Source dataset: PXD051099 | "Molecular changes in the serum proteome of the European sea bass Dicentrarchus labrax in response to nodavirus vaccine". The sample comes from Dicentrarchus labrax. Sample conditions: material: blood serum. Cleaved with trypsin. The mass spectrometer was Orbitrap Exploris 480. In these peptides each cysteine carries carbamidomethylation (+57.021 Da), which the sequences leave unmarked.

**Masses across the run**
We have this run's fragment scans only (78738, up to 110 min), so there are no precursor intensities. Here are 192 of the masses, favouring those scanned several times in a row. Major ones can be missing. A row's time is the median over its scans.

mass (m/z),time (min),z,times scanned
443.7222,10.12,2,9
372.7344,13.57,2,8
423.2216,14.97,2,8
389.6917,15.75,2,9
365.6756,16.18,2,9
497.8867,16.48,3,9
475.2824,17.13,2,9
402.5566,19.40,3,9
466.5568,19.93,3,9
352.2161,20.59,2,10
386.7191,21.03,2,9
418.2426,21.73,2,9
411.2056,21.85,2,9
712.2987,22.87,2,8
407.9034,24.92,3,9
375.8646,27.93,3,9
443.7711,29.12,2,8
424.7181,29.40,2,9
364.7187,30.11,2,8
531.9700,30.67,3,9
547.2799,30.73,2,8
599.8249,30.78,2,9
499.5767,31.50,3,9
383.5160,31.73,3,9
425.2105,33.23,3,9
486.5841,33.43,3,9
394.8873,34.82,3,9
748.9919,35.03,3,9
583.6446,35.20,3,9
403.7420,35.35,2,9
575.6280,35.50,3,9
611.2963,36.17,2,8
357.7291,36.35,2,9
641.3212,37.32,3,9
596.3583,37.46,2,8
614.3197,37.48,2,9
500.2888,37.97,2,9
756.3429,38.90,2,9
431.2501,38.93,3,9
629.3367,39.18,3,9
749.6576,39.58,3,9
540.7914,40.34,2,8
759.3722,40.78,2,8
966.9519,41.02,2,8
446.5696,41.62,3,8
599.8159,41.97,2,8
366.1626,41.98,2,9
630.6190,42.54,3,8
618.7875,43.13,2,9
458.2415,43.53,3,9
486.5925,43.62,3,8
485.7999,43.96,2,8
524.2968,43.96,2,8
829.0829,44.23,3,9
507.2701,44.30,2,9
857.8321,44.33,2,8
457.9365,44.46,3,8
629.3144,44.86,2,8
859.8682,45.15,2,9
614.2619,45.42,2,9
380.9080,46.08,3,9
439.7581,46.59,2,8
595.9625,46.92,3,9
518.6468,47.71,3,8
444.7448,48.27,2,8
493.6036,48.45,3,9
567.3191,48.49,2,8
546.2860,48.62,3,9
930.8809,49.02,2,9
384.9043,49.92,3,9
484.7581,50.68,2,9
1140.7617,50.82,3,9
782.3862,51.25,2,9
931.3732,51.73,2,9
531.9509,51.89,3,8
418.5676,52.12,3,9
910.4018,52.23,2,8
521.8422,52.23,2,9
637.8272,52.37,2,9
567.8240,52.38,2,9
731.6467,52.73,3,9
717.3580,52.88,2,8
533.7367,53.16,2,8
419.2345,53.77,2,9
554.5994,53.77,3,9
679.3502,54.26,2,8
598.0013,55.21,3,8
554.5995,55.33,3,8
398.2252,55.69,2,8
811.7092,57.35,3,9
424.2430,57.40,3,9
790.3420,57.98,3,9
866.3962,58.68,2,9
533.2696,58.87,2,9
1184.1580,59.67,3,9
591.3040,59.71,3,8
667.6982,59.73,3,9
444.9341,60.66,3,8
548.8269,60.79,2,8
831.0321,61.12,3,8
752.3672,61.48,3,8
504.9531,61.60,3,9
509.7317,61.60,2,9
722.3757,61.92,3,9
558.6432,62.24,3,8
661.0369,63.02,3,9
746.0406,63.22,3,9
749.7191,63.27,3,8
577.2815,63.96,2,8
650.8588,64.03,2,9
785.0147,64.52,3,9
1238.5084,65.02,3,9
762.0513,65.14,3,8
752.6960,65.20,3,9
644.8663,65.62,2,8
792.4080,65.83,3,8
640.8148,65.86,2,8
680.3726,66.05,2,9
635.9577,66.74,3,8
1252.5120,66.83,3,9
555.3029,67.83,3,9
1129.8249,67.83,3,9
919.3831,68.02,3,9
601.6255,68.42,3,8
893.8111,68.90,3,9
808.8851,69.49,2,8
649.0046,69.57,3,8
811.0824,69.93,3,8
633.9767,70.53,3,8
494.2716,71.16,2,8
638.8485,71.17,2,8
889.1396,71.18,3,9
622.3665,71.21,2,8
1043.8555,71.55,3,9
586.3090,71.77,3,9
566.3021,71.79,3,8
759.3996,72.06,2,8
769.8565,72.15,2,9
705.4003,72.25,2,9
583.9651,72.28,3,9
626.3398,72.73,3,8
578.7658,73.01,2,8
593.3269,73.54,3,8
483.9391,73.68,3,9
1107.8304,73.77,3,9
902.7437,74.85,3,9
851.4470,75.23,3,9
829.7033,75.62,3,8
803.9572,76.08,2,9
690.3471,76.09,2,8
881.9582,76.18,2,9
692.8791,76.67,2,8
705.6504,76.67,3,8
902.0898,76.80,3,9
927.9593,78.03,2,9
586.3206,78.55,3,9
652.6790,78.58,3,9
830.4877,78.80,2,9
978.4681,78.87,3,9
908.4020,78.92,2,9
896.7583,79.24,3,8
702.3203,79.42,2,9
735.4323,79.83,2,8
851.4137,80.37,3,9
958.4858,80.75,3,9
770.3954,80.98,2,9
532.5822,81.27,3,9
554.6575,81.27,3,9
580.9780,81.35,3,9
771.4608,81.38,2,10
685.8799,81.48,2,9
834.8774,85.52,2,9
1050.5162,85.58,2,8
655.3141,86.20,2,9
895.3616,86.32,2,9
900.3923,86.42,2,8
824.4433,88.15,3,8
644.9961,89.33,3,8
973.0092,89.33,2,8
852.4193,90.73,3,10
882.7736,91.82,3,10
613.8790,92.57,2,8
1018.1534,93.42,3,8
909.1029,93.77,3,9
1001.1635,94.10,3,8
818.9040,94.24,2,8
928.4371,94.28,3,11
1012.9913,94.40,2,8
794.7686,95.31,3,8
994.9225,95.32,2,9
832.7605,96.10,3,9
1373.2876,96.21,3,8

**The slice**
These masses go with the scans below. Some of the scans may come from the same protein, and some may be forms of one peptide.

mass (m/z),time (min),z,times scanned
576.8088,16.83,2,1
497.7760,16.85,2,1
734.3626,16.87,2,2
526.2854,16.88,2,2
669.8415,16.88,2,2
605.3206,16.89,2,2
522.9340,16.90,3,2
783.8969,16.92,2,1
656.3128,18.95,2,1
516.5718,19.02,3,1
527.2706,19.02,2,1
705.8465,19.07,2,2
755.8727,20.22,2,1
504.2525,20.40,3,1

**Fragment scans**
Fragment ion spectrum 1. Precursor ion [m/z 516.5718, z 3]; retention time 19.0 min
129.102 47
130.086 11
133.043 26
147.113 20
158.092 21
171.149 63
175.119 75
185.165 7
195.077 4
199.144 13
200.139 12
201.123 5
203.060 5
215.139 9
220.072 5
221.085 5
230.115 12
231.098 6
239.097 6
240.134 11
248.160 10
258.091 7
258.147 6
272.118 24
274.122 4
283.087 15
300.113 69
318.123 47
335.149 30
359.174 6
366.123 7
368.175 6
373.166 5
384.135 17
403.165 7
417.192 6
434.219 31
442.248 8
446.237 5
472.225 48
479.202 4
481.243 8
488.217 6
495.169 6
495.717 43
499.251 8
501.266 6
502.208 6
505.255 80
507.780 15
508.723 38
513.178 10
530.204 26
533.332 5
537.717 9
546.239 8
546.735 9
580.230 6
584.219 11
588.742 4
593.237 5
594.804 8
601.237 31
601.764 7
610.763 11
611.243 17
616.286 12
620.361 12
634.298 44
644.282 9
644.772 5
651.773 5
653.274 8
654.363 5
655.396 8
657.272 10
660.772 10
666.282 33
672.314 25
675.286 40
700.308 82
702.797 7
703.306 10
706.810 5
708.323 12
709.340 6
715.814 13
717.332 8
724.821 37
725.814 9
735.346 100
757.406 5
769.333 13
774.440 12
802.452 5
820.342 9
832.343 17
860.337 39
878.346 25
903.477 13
Explained peaks: y1 +K 147.113, y10++ 546.239, y11++ +E 610.763, y12++ +E 675.286, y13++ +V 724.821, b2 +VV 199.144, b7 672.314, b10++ +ISH 505.255, y1-H2O 129.102, y1-NH3 130.086, y9-H2O++ 508.723, y11-H2O++ 601.764, y12-H2O++ 666.282, y13-H2O++ 715.814, a2 171.149, int(GIS-H2O) 240.134, int(GIS) 258.147
Proposed peptides:
1. VVEEGTGISHPQEK with a calcium ion in place of two protons (+37.947 Da); the site is not settled, 0.90

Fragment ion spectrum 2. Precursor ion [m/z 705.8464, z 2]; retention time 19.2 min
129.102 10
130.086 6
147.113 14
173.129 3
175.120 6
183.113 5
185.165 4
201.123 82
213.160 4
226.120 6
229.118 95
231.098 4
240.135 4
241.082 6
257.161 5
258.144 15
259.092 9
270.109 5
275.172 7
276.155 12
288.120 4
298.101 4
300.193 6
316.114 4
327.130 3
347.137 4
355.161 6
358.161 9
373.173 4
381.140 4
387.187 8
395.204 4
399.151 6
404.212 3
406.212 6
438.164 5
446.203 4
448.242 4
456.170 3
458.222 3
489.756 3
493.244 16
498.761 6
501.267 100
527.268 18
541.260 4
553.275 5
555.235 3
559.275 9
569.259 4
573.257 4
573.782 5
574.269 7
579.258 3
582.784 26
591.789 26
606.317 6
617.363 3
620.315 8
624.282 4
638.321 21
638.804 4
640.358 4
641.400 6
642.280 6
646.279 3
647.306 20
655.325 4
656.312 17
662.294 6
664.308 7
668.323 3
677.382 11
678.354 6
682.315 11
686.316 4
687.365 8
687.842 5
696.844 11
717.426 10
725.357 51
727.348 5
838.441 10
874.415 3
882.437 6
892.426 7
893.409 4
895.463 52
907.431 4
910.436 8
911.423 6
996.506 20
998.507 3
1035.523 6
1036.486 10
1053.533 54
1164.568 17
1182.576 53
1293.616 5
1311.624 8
Explained peaks: y1 +K 147.113, y2 +E 276.155, y3 +Q 404.212, y4 +P 501.267, y5 +H 638.321, y6 +S 725.357, y7 +I 838.441, y8 +G 895.463, y9 +T 996.506, y9++ 498.761, y10 +G 1053.533, y10++ 527.268, y11 +E 1182.576, y11++ 591.789, y12 +E 1311.624, y12++ 656.312, b2 +VE 229.118, b3 +E 358.161, b6 +GTG 573.257, b9 +ISH 910.436, y1-H2O 129.102, y1-NH3 130.086, y2-H2O 258.144, y3-NH3 387.187, y5-H2O 620.315, y9-H2O++ 489.756, y10-H2O 1035.523, y11-H2O 1164.568, y11-H2O++ 582.784, y12-H2O 1293.616, y12-H2O++ 647.306, b6-H2O 555.235, b7-H2O 668.323, b9-H2O 892.426, b12-NH3++ 624.282, a2 201.123, a9 882.437, prec-H2O++ 696.844, int(PQ) 226.120, int(EE-CO) 231.098, int(EE-H2O) 241.082, int(EE) 259.092, int(EGT-H2O) 270.109, int(EGT) 288.120, int(EEG-H2O) 298.101, int(EEG) 316.114, int(PQE) 355.161, int(GISH) 395.204
Proposed peptides:
1. VEEGTGISHPQEK, 0.99

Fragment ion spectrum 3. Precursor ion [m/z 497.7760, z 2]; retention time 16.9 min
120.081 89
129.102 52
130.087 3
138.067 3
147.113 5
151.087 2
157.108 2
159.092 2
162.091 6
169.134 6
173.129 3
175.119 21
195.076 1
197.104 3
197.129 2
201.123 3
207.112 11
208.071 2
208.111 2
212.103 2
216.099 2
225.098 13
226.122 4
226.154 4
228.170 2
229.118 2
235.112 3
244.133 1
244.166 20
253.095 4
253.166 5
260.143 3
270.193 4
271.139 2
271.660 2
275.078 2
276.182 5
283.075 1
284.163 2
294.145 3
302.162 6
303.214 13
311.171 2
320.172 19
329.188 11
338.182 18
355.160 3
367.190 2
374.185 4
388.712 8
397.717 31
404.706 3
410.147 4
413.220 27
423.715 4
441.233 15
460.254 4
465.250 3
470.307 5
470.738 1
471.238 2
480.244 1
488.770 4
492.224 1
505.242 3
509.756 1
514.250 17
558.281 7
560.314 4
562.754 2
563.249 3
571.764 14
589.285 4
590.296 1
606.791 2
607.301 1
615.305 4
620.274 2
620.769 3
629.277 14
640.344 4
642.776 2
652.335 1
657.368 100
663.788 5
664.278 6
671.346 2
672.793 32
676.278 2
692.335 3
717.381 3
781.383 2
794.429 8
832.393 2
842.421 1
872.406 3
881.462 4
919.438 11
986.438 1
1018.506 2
Explained peaks: y1 +R 175.119, y2 +K 303.214, y4 +QE 560.314, y5 +P 657.368, y5++ 329.188, y6 +H 794.429, y6++ 397.717, y7 +S 881.462, y7++ 441.233, b2 +IS 201.123, b3 +H 338.182, b6 +PQE 692.335, y1-H2O 157.108, y5-NH3 640.344, y6-H2O++ 388.712, b3-H2O 320.172, a2 173.129, prec-H2O++ 488.770, int(PQE) 355.160, int(HPQE) 492.224
Proposed peptides:
1. ISHPQEKR, 0.99

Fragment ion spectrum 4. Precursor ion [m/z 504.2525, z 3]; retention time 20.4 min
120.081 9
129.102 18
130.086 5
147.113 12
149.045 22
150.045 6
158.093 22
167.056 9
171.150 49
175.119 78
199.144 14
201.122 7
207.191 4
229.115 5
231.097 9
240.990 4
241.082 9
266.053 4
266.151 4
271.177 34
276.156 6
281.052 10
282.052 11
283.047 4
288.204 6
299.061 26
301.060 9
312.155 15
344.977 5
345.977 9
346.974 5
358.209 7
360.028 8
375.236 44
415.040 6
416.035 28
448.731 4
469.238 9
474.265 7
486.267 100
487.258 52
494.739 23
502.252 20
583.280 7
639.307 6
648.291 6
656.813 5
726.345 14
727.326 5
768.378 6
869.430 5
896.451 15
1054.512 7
Compared with scan 1, the neutral mass is about 36.96 Da lighter. Shared peaks include scan 1's b2 and y1. Shifted by that mass, divided by the ion's charge: that scan's y12++ to 656.813.
Explained peaks: y1 +K 147.113, y2 +E 276.156, y4 +PQ[Deamidated] 502.252, y5 +H 639.307, y6 +S 726.345, y8 +GI 896.451, y8++ 448.731, y10 +GT 1054.512, y12++ +EE 656.813, b2 +VV 199.144, y1-H2O 129.102, y1-NH3 130.086, y11-H2O++ 583.280, y12-NH3++ 648.291, a2 171.150
Proposed peptides:
1. VVEEGTGISHPQ[Deamidated]EK, 0.95

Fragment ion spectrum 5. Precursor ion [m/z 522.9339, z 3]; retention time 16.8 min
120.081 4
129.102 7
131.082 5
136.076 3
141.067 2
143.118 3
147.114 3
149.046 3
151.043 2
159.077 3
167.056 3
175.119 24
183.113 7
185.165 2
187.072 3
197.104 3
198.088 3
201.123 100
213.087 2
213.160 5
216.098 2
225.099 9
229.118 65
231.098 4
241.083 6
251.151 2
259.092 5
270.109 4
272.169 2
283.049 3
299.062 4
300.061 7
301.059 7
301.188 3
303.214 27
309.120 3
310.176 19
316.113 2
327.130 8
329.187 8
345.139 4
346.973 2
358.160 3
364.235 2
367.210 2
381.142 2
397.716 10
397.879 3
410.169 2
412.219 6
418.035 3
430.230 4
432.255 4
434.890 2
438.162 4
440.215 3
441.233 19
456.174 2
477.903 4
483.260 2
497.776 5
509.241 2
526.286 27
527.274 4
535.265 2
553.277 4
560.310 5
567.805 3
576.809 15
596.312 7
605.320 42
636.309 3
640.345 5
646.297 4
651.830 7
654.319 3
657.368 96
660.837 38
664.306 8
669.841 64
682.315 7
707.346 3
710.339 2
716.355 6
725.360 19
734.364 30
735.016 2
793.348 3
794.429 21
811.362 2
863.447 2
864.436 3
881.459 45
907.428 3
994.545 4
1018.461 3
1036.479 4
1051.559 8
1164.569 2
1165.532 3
Compared with scan 2, the neutral mass is about 156.10 Da heavier. Shared peaks include that scan's b2 and b3. Moved by the same mass: that scan's y1 to 303.214 (y2 here), y2 to 432.255 (y3 here), y3 to 560.310 (y4 here), y4 to 657.368 (y5 here), y5 to 794.429 (y6 here).
Explained peaks: y1 +R 175.119, y2 +K 303.214, y3 +E 432.255, y4 +Q 560.310, y5 +P 657.368, y5++ 329.187, y6 +H 794.429, y6++ 397.716, y7 +S 881.459, y7++ 441.233, y8 +I 994.545, y8++ 497.776, y9 +G 1051.559, y9++ 526.286, y10++ +T 576.809, y11++ +G 605.320, y12++ +E 669.841, y13++ +E 734.364, b2 +VE 229.118, b3 +E 358.160, y5-NH3 640.345, y7-H2O 863.447, y7-NH3 864.436, y10-H2O++ 567.805, y11-H2O++ 596.312, y12-H2O++ 660.837, y13-H2O++ 725.360, a2 201.123, int(GT-CO) 131.082, int(GT-H2O) 141.067, int(GT) 159.077, int(EG) 187.072, int(SH-CO) 197.104, int(GTG-H2O) 198.088, int(GTG) 216.098, int(SH) 225.099, int(EE-CO) 231.098, int(EE-H2O) 241.083, int(EE) 259.092, int(EEG) 316.113, int(EGTG) 345.139
Proposed peptides:
1. VEEGTGISHPQEKR, 0.99

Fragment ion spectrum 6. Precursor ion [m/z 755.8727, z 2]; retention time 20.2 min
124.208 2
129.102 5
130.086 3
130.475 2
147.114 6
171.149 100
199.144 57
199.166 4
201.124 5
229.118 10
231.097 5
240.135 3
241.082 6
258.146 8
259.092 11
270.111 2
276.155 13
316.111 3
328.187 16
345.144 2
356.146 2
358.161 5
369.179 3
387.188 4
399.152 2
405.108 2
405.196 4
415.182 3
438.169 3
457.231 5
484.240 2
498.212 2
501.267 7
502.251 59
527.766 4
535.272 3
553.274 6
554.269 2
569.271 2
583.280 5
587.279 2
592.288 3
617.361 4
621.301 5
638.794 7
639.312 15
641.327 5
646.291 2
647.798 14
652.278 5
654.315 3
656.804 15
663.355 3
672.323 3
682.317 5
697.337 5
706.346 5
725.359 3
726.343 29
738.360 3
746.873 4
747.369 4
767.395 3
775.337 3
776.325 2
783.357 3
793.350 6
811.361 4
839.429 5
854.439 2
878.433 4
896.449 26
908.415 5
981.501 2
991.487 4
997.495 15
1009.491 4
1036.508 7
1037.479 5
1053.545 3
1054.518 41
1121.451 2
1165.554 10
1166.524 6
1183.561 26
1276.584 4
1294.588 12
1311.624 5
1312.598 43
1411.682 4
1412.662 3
The same neutral mass as scan 4, at another charge and at about the same time. The peaks in common include scan 4's y1, y2, y4, y5, y6, y8, y10 and y12++.
Explained peaks: y1 +K 147.114, y2 +E 276.155, y3 +Q[Deamidated] 405.196, y4 +P 502.251, y5 +H 639.312, y6 +S 726.343, y7 +I 839.429, y8 +G 896.449, y9 +T 997.495, y10 +G 1054.518, y10++ 527.766, y11 +E 1183.561, y11++ 592.288, y12 +E 1312.598, y12++ 656.804, y13 +V 1411.682, y13++ 706.346, b2 +VV 199.144, b3 +E 328.187, b4 +E 457.231, b7 +GTG 672.323, b10 +ISH 1009.491, y1-H2O 129.102, y1-NH3 130.086, y2-H2O 258.146, y3-H2O 387.188, y4-H2O 484.240, y5-H2O 621.301, y8-H2O 878.433, y10-H2O 1036.508, y10-NH3 1037.479, y11-H2O 1165.554, y11-NH3 1166.524, y11-H2O++ 583.280, y12-H2O 1294.588, y12-H2O++ 647.798, y13-H2O++ 697.337, b7-H2O 654.315, b8-H2O 767.395, b9-H2O 854.439, b10-H2O 991.487, a2 171.149, a10 981.501, prec-H2O++ 746.873, prec-NH3++ 747.369, int(IS) 201.124, int(VE) 229.118, int(EE-CO) 231.097, int(EE-H2O) 241.082, int(EE) 259.092, int(EGTG) 345.144, int(PQ[Deamidated]E) 356.146, int(VEE) 358.161, int(VEEG) 415.182
Proposed peptides:
1. VVEEGTGISHPQ[Deamidated]EK, 0.98

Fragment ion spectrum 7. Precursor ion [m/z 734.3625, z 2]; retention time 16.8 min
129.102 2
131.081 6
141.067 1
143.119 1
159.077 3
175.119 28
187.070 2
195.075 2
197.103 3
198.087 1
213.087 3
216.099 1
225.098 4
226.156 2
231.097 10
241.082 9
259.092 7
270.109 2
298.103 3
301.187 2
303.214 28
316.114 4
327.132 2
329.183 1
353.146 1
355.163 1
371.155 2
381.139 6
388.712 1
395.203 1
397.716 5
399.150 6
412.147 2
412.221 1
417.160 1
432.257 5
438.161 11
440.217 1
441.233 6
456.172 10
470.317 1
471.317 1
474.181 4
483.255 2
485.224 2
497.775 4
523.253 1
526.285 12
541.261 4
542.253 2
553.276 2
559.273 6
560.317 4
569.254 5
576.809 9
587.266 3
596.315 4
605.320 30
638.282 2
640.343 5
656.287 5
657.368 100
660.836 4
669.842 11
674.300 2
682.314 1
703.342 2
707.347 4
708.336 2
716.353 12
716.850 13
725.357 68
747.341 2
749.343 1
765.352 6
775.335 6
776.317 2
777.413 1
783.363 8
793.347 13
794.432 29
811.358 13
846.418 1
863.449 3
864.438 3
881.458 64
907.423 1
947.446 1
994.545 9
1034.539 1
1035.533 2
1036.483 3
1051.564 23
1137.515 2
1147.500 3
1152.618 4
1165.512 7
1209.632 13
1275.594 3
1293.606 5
Compared with scan 5, the neutral mass is about 99.07 Da lighter. The peaks in common include scan 5's y7++, y8, y8++, y9, y9++, y10++, y11++ and y12++. Moved by the same mass: scan 5's b3 to 259.092 (b2 here).
Explained peaks: y1 +R 175.119, y2 +K 303.214, y3 +E 432.257, y4 +Q 560.317, y5 +P 657.368, y6 +H 794.432, y6++ 397.716, y7 +S 881.458, y7++ 441.233, y8 +I 994.545, y8++ 497.775, y9 +G 1051.564, y9++ 526.285, y10 +T 1152.618, y10++ 576.809, y11 +G 1209.632, y11++ 605.320, y12++ +E 669.842, b2 +EE 259.092, b3 +G 316.114, b4 +T 417.160, b5 +G 474.181, b6 +I 587.266, b7 +S 674.300, b8 +H 811.358, b11 +PQE 1165.512, b12 +K 1293.606, y5-NH3 640.343, y6-H2O++ 388.712, y7-H2O 863.449, y7-NH3 864.438, y9-NH3 1034.539, y11-H2O++ 596.315, y12-H2O++ 660.836, b2-H2O 241.082, b3-H2O 298.103, b4-H2O 399.150, b5-H2O 456.172, b6-H2O 569.254, b7-H2O 656.287, b8-H2O 793.347, b11-H2O 1147.500, b12-H2O 1275.594, a2 231.097, a6 559.273, a8 783.363, a11 1137.515, prec-H2O++ 725.357, int(GT-CO) 131.081, int(GT-H2O) 141.067, int(GT) 159.077, int(EG) 187.070, int(SH-CO) 197.103, int(GTG-H2O) 198.087, int(GTG) 216.099, int(SH) 225.098, int(GTGI) 329.183, int(PQE) 355.163, int(GISH) 395.203, int(PQEK) 483.255
Proposed peptides:
1. EEGTGISHPQEKR, 0.99

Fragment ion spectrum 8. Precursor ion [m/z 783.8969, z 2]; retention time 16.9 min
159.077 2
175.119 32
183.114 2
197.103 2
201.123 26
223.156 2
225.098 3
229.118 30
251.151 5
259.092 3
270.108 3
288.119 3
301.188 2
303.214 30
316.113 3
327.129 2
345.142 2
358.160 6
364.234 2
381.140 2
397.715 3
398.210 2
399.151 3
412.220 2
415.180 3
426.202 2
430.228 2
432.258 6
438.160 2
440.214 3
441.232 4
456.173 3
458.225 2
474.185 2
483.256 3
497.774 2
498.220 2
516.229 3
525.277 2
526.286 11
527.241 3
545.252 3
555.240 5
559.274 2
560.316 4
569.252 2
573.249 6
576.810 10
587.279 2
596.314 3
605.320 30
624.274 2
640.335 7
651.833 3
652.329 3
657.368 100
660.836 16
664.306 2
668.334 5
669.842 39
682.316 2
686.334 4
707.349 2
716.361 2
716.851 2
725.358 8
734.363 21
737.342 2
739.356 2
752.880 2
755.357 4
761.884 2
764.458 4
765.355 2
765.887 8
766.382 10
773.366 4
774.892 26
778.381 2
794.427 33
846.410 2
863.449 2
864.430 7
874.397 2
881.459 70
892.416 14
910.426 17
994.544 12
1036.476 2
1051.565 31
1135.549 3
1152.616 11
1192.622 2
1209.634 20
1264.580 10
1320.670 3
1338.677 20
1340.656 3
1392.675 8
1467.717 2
Same neutral mass as scan 5, at another charge and at about the same time. Recurring here: scan 5's y8, y8++, y9, y9++, y10++, y11++, y12++ and y13++.
Explained peaks: y1 +R 175.119, y2 +K 303.214, y3 +E 432.258, y4 +Q 560.316, y5 +P 657.368, y6 +H 794.427, y7 +S 881.459, y7++ 441.232, y8 +I 994.544, y8++ 497.774, y9 +G 1051.565, y9++ 526.286, y10 +T 1152.616, y10++ 576.810, y11 +G 1209.634, y11++ 605.320, y12 +E 1338.677, y12++ 669.842, y13 +E 1467.717, y13++ 734.363, b2 +VE 229.118, b3 +E 358.160, b4 +G 415.180, b5 +T 516.229, b6 +G 573.249, b7 +I 686.334, b8 +S 773.366, b9 +H 910.426, b12 +PQE 1264.580, b13 +K 1392.675, y5-NH3 640.335, y7-H2O 863.449, y7-NH3 864.430, y11-H2O++ 596.314, y12-H2O 1320.670, y12-H2O++ 660.836, y13-H2O++ 725.358, b5-H2O 498.220, b6-H2O 555.240, b8-H2O 755.357, b9-H2O 892.416, a2 201.123, prec-H2O++ 774.892, int(GT) 159.077, int(SH-CO) 197.103, int(SH) 225.098, int(EE) 259.092, int(EGT-H2O) 270.108, int(EGT) 288.119, int(EEG) 316.113, int(EGTG) 345.142, int(PQEK) 483.256
Proposed peptides:
1. VEEGTGISHPQEKR, 0.99

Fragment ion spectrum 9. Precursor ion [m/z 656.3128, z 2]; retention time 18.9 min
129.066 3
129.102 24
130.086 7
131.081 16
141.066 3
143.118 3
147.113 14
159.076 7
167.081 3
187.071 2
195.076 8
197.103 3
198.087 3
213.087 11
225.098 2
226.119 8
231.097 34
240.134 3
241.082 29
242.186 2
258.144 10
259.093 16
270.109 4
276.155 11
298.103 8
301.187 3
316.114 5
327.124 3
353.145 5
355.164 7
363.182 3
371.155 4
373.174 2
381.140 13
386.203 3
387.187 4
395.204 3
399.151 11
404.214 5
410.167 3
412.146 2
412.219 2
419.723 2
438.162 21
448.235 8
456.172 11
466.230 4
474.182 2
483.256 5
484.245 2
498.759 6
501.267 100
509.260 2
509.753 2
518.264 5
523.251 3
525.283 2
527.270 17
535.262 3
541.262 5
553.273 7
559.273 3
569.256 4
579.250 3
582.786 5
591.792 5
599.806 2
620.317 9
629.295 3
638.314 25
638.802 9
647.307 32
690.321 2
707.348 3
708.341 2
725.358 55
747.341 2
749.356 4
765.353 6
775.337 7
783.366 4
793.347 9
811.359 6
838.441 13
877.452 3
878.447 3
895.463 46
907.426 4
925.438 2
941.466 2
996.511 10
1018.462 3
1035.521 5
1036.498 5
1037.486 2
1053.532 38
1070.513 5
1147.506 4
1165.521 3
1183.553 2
Relative to scan 2, the neutral mass is about 99.07 Da lighter. Recurring here: that scan's y6, y7, y8, y9, y9++, y10, y10++ and y11++. Moved by the same mass: scan 2's b3 to 259.093 (b2 here), b6 to 474.182 (b5 here), b9 to 811.359 (b8 here).
Explained peaks: y1 +K 147.113, y2 +E 276.155, y3 +Q 404.214, y4 +P 501.267, y6 +SH 725.358, y6++ 363.182, y7 +I 838.441, y7++ 419.723, y8 +G 895.463, y8++ 448.235, y9 +T 996.511, y9++ 498.759, y10 +G 1053.532, y10++ 527.270, y11++ +E 591.792, b2 +EE 259.093, b3 +G 316.114, b5 +TG 474.182, b8 +ISH 811.359, b11 +PQE 1165.521, y1-H2O 129.102, y1-NH3 130.086, y2-H2O 258.144, y3-H2O 386.203, y3-NH3 387.187, y4-H2O 483.256, y4-NH3 484.245, y5-H2O 620.317, y6-H2O 707.348, y8-H2O 877.452, y10-H2O 1035.521, y10-NH3 1036.498, y10-H2O++ 518.264, y11-H2O++ 582.786, b2-H2O 241.082, b3-H2O 298.103, b4-H2O 399.151, b5-H2O 456.172, b6-H2O 569.256, b8-H2O 793.347, b10-H2O 1018.462, b11-H2O 1147.506, a2 231.097, a8 783.366, prec-H2O++ 647.307, int(GT-CO) 131.081, int(GT-H2O) 141.066, int(GT) 159.076, int(EG) 187.071, int(SH-CO) 197.103, int(SH) 225.098, int(PQ) 226.119, int(GISH) 395.204
Proposed peptides:
1. EEGTGISHPQEK, 0.99

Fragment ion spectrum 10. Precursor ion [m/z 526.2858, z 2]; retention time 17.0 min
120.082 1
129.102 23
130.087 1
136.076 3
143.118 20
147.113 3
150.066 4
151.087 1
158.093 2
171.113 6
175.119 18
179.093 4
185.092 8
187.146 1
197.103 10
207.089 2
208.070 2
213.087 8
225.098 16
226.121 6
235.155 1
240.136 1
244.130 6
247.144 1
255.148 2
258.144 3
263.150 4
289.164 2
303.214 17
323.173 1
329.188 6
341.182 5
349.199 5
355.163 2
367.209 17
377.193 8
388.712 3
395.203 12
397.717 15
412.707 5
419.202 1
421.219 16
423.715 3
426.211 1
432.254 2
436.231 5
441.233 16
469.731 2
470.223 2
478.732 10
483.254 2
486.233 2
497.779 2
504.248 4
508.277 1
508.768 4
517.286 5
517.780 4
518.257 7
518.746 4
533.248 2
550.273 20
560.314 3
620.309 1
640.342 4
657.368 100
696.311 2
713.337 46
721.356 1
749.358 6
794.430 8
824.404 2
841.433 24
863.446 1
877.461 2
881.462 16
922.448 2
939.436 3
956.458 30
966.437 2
Relative to scan 3, this peptide measures about 57.02 Da heavier. The peaks in common include scan 3's y2, y4, y5, y5++, y6, y6++, y7 and y7++. Shifted by that mass: scan 3's b2 to 258.144 (b3 here), b3 to 395.203 (b4 here), b6 to 749.358 (b7 here).
Explained peaks: y1 +R 175.119, y2 +K 303.214, y3 +E 432.254, y4 +Q 560.314, y5 +P 657.368, y5++ 329.188, y6 +H 794.430, y6++ 397.717, y7 +S 881.462, y7++ 441.233, y8++ +I 497.779, b2 +GI 171.113, b3 +S 258.144, b4 +H 395.203, b6 +PQ 620.309, b7 +E 749.358, b8 +K 877.461, y1-NH3 158.093, y5-NH3 640.342, y6-H2O++ 388.712, y7-H2O 863.446, b3-H2O 240.136, b4-H2O 377.193, a2 143.118, a4 367.209, prec-H2O++ 517.286, int(SH-CO) 197.103, int(SH-H2O) 207.089, int(SH) 225.098, int(PQ) 226.121, int(PQE) 355.163, int(PQEK) 483.254
Proposed peptides:
1. GISHPQEKR, 0.99

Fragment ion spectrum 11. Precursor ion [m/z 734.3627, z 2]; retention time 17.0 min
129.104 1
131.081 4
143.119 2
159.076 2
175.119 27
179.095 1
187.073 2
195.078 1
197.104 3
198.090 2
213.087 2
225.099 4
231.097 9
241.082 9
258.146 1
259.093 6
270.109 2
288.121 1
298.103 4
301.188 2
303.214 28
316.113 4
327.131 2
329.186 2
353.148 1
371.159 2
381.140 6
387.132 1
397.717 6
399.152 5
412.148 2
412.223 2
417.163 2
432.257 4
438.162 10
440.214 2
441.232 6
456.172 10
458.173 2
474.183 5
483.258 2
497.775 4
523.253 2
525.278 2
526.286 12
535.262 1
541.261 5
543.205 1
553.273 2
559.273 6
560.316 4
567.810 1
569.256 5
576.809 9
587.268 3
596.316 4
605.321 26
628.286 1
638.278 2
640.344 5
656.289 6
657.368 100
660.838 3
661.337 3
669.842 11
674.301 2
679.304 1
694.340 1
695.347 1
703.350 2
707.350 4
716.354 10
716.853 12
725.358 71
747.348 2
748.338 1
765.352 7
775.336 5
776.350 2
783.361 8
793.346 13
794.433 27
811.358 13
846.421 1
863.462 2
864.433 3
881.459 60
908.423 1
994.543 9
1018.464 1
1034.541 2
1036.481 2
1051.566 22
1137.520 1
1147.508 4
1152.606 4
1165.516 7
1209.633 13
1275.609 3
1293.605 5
Same precursor as scan 7 and at about the same time. Recurring here: that scan's y8++, y9, y9++, y10, y10++, y11, y11++ and y12++.
Explained peaks: y1 +R 175.119, y2 +K 303.214, y3 +E 432.257, y4 +Q 560.316, y5 +P 657.368, y6 +H 794.433, y6++ 397.717, y7 +S 881.459, y7++ 441.232, y8 +I 994.543, y8++ 497.775, y9 +G 1051.566, y9++ 526.286, y10 +T 1152.606, y10++ 576.809, y11 +G 1209.633, y11++ 605.321, y12++ +E 669.842, b2 +EE 259.093, b3 +G 316.113, b4 +T 417.163, b5 +G 474.183, b6 +I 587.268, b7 +S 674.301, b8 +H 811.358, b11 +PQE 1165.516, b12 +K 1293.605, y5-NH3 640.344, y7-NH3 864.433, y9-NH3 1034.541, y10-H2O++ 567.810, y11-H2O++ 596.316, y12-H2O++ 660.838, b2-H2O 241.082, b3-H2O 298.103, b4-H2O 399.152, b5-H2O 456.172, b6-H2O 569.256, b7-H2O 656.289, b8-H2O 793.346, b10-H2O 1018.464, b11-H2O 1147.508, a2 231.097, a3 288.121, a6 559.273, a8 783.361, a11 1137.520, prec-H2O++ 725.358, int(GT-CO) 131.081, int(GT) 159.076, int(EG) 187.073, int(SH-CO) 197.104, int(SH) 225.099, int(EK) 258.146, int(PQEK) 483.258, y12-H2O++ isotope 661.337
Proposed peptides:
1. EEGTGISHPQEKR, 0.99

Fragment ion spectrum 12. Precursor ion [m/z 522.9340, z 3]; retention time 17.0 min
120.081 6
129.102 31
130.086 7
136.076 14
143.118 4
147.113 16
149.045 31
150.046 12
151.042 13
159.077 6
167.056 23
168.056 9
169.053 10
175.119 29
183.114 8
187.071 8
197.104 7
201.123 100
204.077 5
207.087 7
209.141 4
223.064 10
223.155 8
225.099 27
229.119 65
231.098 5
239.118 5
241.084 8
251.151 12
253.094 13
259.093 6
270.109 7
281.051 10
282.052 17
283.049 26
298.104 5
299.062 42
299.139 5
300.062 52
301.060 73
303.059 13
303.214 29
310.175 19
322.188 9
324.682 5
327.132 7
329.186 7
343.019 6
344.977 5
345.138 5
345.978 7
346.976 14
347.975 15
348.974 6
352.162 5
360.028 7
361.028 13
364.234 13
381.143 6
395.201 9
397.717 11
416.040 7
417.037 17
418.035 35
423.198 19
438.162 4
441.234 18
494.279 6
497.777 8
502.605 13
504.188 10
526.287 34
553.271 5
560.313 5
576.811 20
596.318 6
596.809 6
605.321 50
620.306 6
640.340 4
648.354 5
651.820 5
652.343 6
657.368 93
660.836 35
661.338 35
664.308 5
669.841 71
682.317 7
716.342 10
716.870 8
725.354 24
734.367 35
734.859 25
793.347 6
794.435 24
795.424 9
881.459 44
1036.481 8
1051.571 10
Same precursor as scan 5 and at about the same time. The peaks in common include that scan's y7++, y8++, y9, y9++, y10++, y11++, y12++ and y13++.
Explained peaks: y1 +R 175.119, y2 +K 303.214, y4 +QE 560.313, y5 +P 657.368, y5++ 329.186, y6 +H 794.435, y6++ 397.717, y7 +S 881.459, y7++ 441.234, y8++ +I 497.777, y9 +G 1051.571, y9++ 526.287, y10++ +T 576.811, y11++ +G 605.321, y12++ +E 669.841, y13++ +E 734.367, b2 +VE 229.119, y5-NH3 640.340, y11-H2O++ 596.318, y11-NH3++ 596.809, y12-H2O++ 660.836, y12-NH3++ 661.338, y13-H2O++ 725.354, a2 201.123, int(GT) 159.077, int(EG) 187.071, int(SH-CO) 197.104, int(SH-H2O) 207.087, int(SH) 225.099, int(EE-CO) 231.098, int(EE-H2O) 241.084, int(EE) 259.093, int(EGTG) 345.138, int(GISH) 395.201
Proposed peptides:
1. VEEGTGISHPQEKR, 0.99

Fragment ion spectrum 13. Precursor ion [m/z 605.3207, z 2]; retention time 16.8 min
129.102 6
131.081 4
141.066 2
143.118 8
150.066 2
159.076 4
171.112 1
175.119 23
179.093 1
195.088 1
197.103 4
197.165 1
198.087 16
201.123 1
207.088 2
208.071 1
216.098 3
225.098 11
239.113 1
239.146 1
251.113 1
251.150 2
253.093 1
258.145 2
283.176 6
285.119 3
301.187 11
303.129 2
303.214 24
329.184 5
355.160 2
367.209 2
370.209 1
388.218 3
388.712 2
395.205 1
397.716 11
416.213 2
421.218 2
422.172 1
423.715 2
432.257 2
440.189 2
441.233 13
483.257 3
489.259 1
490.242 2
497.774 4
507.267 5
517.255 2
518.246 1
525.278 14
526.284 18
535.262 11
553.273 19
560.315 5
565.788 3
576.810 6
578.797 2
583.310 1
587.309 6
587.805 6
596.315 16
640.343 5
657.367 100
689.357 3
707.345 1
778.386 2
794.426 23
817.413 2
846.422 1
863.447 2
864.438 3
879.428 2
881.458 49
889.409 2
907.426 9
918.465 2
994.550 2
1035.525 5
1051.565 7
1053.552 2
Relative to scan 10, this peptide measures about 158.07 Da heavier. Shared peaks include scan 10's y3, y4, y5, y6, y6++, y7, y7++ and y8++. Moved by the same mass: that scan's b2 to 329.184 (b4 here), b3 to 416.213 (b5 here), b4 to 553.273 (b6 here), b6 to 778.386 (b8 here), b7 to 907.426 (b9 here).
Explained peaks: y1 +R 175.119, y2 +K 303.214, y3 +E 432.257, y4 +Q 560.315, y5 +P 657.367, y6 +H 794.426, y6++ 397.716, y7 +S 881.458, y7++ 441.233, y8 +I 994.550, y8++ 497.774, y9 +G 1051.565, y9++ 526.284, y10++ +T 576.810, b2 +GT 159.076, b3 +G 216.098, b4 +I 329.184, b5 +S 416.213, b6 +H 553.273, b8 +PQ 778.386, b9 +E 907.426, b10 +K 1035.525, y5-NH3 640.343, y6-H2O++ 388.712, y7-H2O 863.447, y7-NH3 864.438, y8-NH3++ 489.259, b2-H2O 141.066, b3-H2O 198.087, b6-H2O 535.262, b9-H2O 889.409, a2 131.081, a4 301.187, a5 388.218, a6 525.278, a9 879.428, prec-H2O++ 596.315, int(GI-CO) 143.118, int(GI) 171.112, int(SH-CO) 197.103, int(IS) 201.123, int(SH-H2O) 207.088, int(SH) 225.098, int(EK) 258.145, int(PQE) 355.160, int(GISH) 395.205, int(PQEK) 483.257
Proposed peptides:
1. GTGISHPQEKR, 0.99

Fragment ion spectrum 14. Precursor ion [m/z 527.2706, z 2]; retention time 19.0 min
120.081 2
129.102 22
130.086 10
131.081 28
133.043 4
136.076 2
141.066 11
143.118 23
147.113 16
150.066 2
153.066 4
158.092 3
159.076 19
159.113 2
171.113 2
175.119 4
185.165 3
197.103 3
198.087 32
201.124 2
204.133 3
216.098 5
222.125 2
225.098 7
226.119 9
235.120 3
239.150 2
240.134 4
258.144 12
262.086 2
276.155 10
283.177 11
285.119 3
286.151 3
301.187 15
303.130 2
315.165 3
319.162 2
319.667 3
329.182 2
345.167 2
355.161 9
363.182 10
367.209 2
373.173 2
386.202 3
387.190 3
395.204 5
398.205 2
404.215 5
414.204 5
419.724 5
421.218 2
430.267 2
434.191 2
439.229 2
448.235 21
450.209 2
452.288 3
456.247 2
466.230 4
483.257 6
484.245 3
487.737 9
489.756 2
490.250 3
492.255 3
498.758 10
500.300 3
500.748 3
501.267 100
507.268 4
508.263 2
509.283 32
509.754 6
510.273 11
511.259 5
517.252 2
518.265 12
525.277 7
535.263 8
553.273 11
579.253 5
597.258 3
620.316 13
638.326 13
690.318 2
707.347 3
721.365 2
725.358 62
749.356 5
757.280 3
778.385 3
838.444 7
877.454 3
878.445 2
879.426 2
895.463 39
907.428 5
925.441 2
Against scan 13, the neutral mass is about 156.10 Da lighter. Shared peaks include scan 13's b2, b3, b4, b6, b8 and b9. Shifted by that mass: scan 13's y2 to 147.113 (y1 here), y3 to 276.155 (y2 here), y4 to 404.215 (y3 here), y5 to 501.267 (y4 here), y6 to 638.326 (y5 here).
Explained peaks: y1 +K 147.113, y2 +E 276.155, y3 +Q 404.215, y4 +P 501.267, y5 +H 638.326, y5++ 319.667, y6 +S 725.358, y6++ 363.182, y7 +I 838.444, y7++ 419.724, y8 +G 895.463, y8++ 448.235, y9++ +T 498.758, b2 +GT 159.076, b3 +G 216.098, b4 +I 329.182, b6 +SH 553.273, b8 +PQ 778.385, b9 +E 907.428, y1-H2O 129.102, y1-NH3 130.086, y2-H2O 258.144, y3-H2O 386.202, y3-NH3 387.190, y4-H2O 483.257, y4-NH3 484.245, y5-H2O 620.316, y6-H2O 707.347, y8-H2O 877.454, y8-NH3 878.445, y8-H2O++ 439.229, y9-H2O++ 489.756, y9-NH3++ 490.250, b2-H2O 141.066, b3-H2O 198.087, b5-H2O 398.205, b6-H2O 535.263, a2 131.081, a4 301.187, a6 525.277, a9 879.426, prec-H2O++ 518.265, int(GI-CO) 143.118, int(GI) 171.113, int(SH-CO) 197.103, int(IS) 201.124, int(SH) 225.098, int(PQ) 226.119, int(HP) 235.120, int(PQE) 355.161, int(GISH) 395.204, int(SHPQ) 450.209
Proposed peptides:
1. GTGISHPQEK, 0.99

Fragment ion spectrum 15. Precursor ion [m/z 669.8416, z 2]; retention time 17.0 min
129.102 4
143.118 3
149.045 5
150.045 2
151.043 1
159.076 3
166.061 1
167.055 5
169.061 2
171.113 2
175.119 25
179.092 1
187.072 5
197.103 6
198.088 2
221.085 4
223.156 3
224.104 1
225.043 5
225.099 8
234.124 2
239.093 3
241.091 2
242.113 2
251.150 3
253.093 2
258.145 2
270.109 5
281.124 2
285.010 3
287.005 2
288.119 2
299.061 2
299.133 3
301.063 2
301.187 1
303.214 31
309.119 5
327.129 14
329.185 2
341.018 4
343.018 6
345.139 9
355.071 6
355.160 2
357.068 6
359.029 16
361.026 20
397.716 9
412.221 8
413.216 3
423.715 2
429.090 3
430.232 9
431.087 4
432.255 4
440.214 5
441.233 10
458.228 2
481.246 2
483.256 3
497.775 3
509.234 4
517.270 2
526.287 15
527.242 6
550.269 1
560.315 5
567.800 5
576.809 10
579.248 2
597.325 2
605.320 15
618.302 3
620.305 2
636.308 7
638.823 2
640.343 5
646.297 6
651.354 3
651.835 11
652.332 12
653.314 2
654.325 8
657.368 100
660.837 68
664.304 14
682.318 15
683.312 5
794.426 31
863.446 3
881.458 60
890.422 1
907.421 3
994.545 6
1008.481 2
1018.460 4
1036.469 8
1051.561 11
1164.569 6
Relative to scan 7, this peptide measures about 129.04 Da lighter. Shared peaks include scan 7's y7, y7++, y8, y8++, y9, y9++, y10++ and y11++. Shifted by that mass: scan 7's b3 to 187.072 (b2 here), b4 to 288.119 (b3 here), b5 to 345.139 (b4 here), b6 to 458.228 (b5 here), b8 to 682.318 (b7 here).
Explained peaks: y1 +R 175.119, y2 +K 303.214, y3 +E 432.255, y4 +Q 560.315, y5 +P 657.368, y6 +H 794.426, y6++ 397.716, y7 +S 881.458, y7++ 441.233, y8 +I 994.545, y8++ 497.775, y9 +G 1051.561, y9++ 526.287, y10++ +T 576.809, y11++ +G 605.320, b2 +EG 187.072, b3 +T 288.119, b4 +G 345.139, b5 +I 458.228, b7 +SH 682.318, b9 +PQ 907.421, b10 +E 1036.469, b11 +K 1164.569, y5-NH3 640.343, y7-H2O 863.446, y10-H2O++ 567.800, b2-H2O 169.061, b3-H2O 270.109, b4-H2O 327.129, b5-H2O 440.214, b6-H2O 527.242, b7-H2O 664.304, b10-H2O 1018.460, a2 159.076, a5 430.232, a7 654.325, a10 1008.481, prec-H2O++ 660.837, int(GI-CO) 143.118, int(GI) 171.113, int(SH-CO) 197.103, int(SH) 225.099, int(EK) 258.145, int(GTGI) 329.185, int(PQE) 355.160, int(PQEK) 483.256
Proposed peptides:
1. EGTGISHPQEKR, 0.99

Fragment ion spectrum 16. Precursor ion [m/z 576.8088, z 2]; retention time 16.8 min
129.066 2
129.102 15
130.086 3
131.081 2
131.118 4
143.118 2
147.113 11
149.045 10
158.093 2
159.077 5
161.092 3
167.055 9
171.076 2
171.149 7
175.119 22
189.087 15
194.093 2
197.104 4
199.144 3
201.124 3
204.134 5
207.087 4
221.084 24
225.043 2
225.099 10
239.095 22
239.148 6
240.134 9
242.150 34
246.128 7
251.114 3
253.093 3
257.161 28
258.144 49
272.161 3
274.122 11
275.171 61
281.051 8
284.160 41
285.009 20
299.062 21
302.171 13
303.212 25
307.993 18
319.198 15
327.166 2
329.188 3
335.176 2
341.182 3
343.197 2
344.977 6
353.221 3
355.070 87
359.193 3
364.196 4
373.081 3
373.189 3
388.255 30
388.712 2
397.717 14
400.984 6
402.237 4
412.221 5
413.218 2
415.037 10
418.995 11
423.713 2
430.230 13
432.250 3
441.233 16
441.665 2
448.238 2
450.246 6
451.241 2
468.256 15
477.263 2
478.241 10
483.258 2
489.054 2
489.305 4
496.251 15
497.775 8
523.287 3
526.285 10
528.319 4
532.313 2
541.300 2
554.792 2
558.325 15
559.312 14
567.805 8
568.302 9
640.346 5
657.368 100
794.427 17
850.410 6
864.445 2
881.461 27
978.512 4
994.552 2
Compared with scan 13, the neutral mass is about 57.02 Da lighter. Recurring here: that scan's y5, y6, y6++, y7, y7++, y8, y8++ and y9++. Moved by the same mass: that scan's b3 to 159.077 (b2 here), b4 to 272.161 (b3 here), b5 to 359.193 (b4 here), b6 to 496.251 (b5 here), b9 to 850.410 (b8 here).
Explained peaks: y1 +R 175.119, y2 +K 303.212, y5 +PQE 657.368, y5++ 329.188, y6 +H 794.427, y6++ 397.717, y7 +S 881.461, y7++ 441.233, y8 +I 994.552, y8++ 497.775, y9++ +G 526.285, b2 +TG 159.077, b3 +I 272.161, b4 +S 359.193, b5 +H 496.251, b8 +PQE 850.410, y1-NH3 158.093, y5-NH3 640.346, y6-H2O++ 388.712, b4-H2O 341.182, b5-H2O 478.241, a2 131.081, a5 468.256, prec-H2O++ 567.805, prec-NH3++ 568.302, int(GIS-H2O) 240.134, int(GIS) 258.144, int(PQEK) 483.258
Proposed peptides:
1. TGISHPQEKR, 0.99

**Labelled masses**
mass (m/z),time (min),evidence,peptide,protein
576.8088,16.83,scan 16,TGISHPQEKR,Alpha-2-macroglobulin (A0A8P4G730)
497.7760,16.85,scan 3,ISHPQEKR,Alpha-2-macroglobulin (A0A8P4G730)
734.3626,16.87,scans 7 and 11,EEGTGISHPQEKR,Alpha-2-macroglobulin (A0A8P4G730)
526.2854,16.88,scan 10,GISHPQEKR,Alpha-2-macroglobulin (A0A8P4G730)
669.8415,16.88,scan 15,EGTGISHPQEKR,Alpha-2-macroglobulin (A0A8P4G730)
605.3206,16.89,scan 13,GTGISHPQEKR,Alpha-2-macroglobulin (A0A8P4G730)
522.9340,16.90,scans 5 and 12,VEEGTGISHPQEKR,Alpha-2-macroglobulin (A0A8P4G730)
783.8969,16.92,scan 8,VEEGTGISHPQEKR,Alpha-2-macroglobulin (A0A8P4G730)
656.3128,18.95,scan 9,EEGTGISHPQEK,Alpha-2-macroglobulin (A0A8P4G730)
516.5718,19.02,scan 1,"VVEEGTGISHPQEK, carrying a calcium ion in place of two protons (+37.947 Da) at an undetermined site",Alpha-2-macroglobulin (A0A8P4G730)
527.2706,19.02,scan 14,GTGISHPQEK,Alpha-2-macroglobulin (A0A8P4G730)
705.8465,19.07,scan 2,VEEGTGISHPQEK,Alpha-2-macroglobulin (A0A8P4G730)
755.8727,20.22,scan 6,VVEEGTGISHPQ[Deamidated]EK,Alpha-2-macroglobulin (A0A8P4G730)
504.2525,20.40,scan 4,VVEEGTGISHPQ[Deamidated]EK,Alpha-2-macroglobulin (A0A8P4G730)

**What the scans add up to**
- Scans 1, 2, 3, 4, 5, 6, 7, 8, 9, 10, 11, 12, 13, 14, 15 and 16: 11 peptides of Alpha-2-macroglobulin (LOC127362165, A0A8P4G730). These scans cover residues 334-348 of its 1460 residues.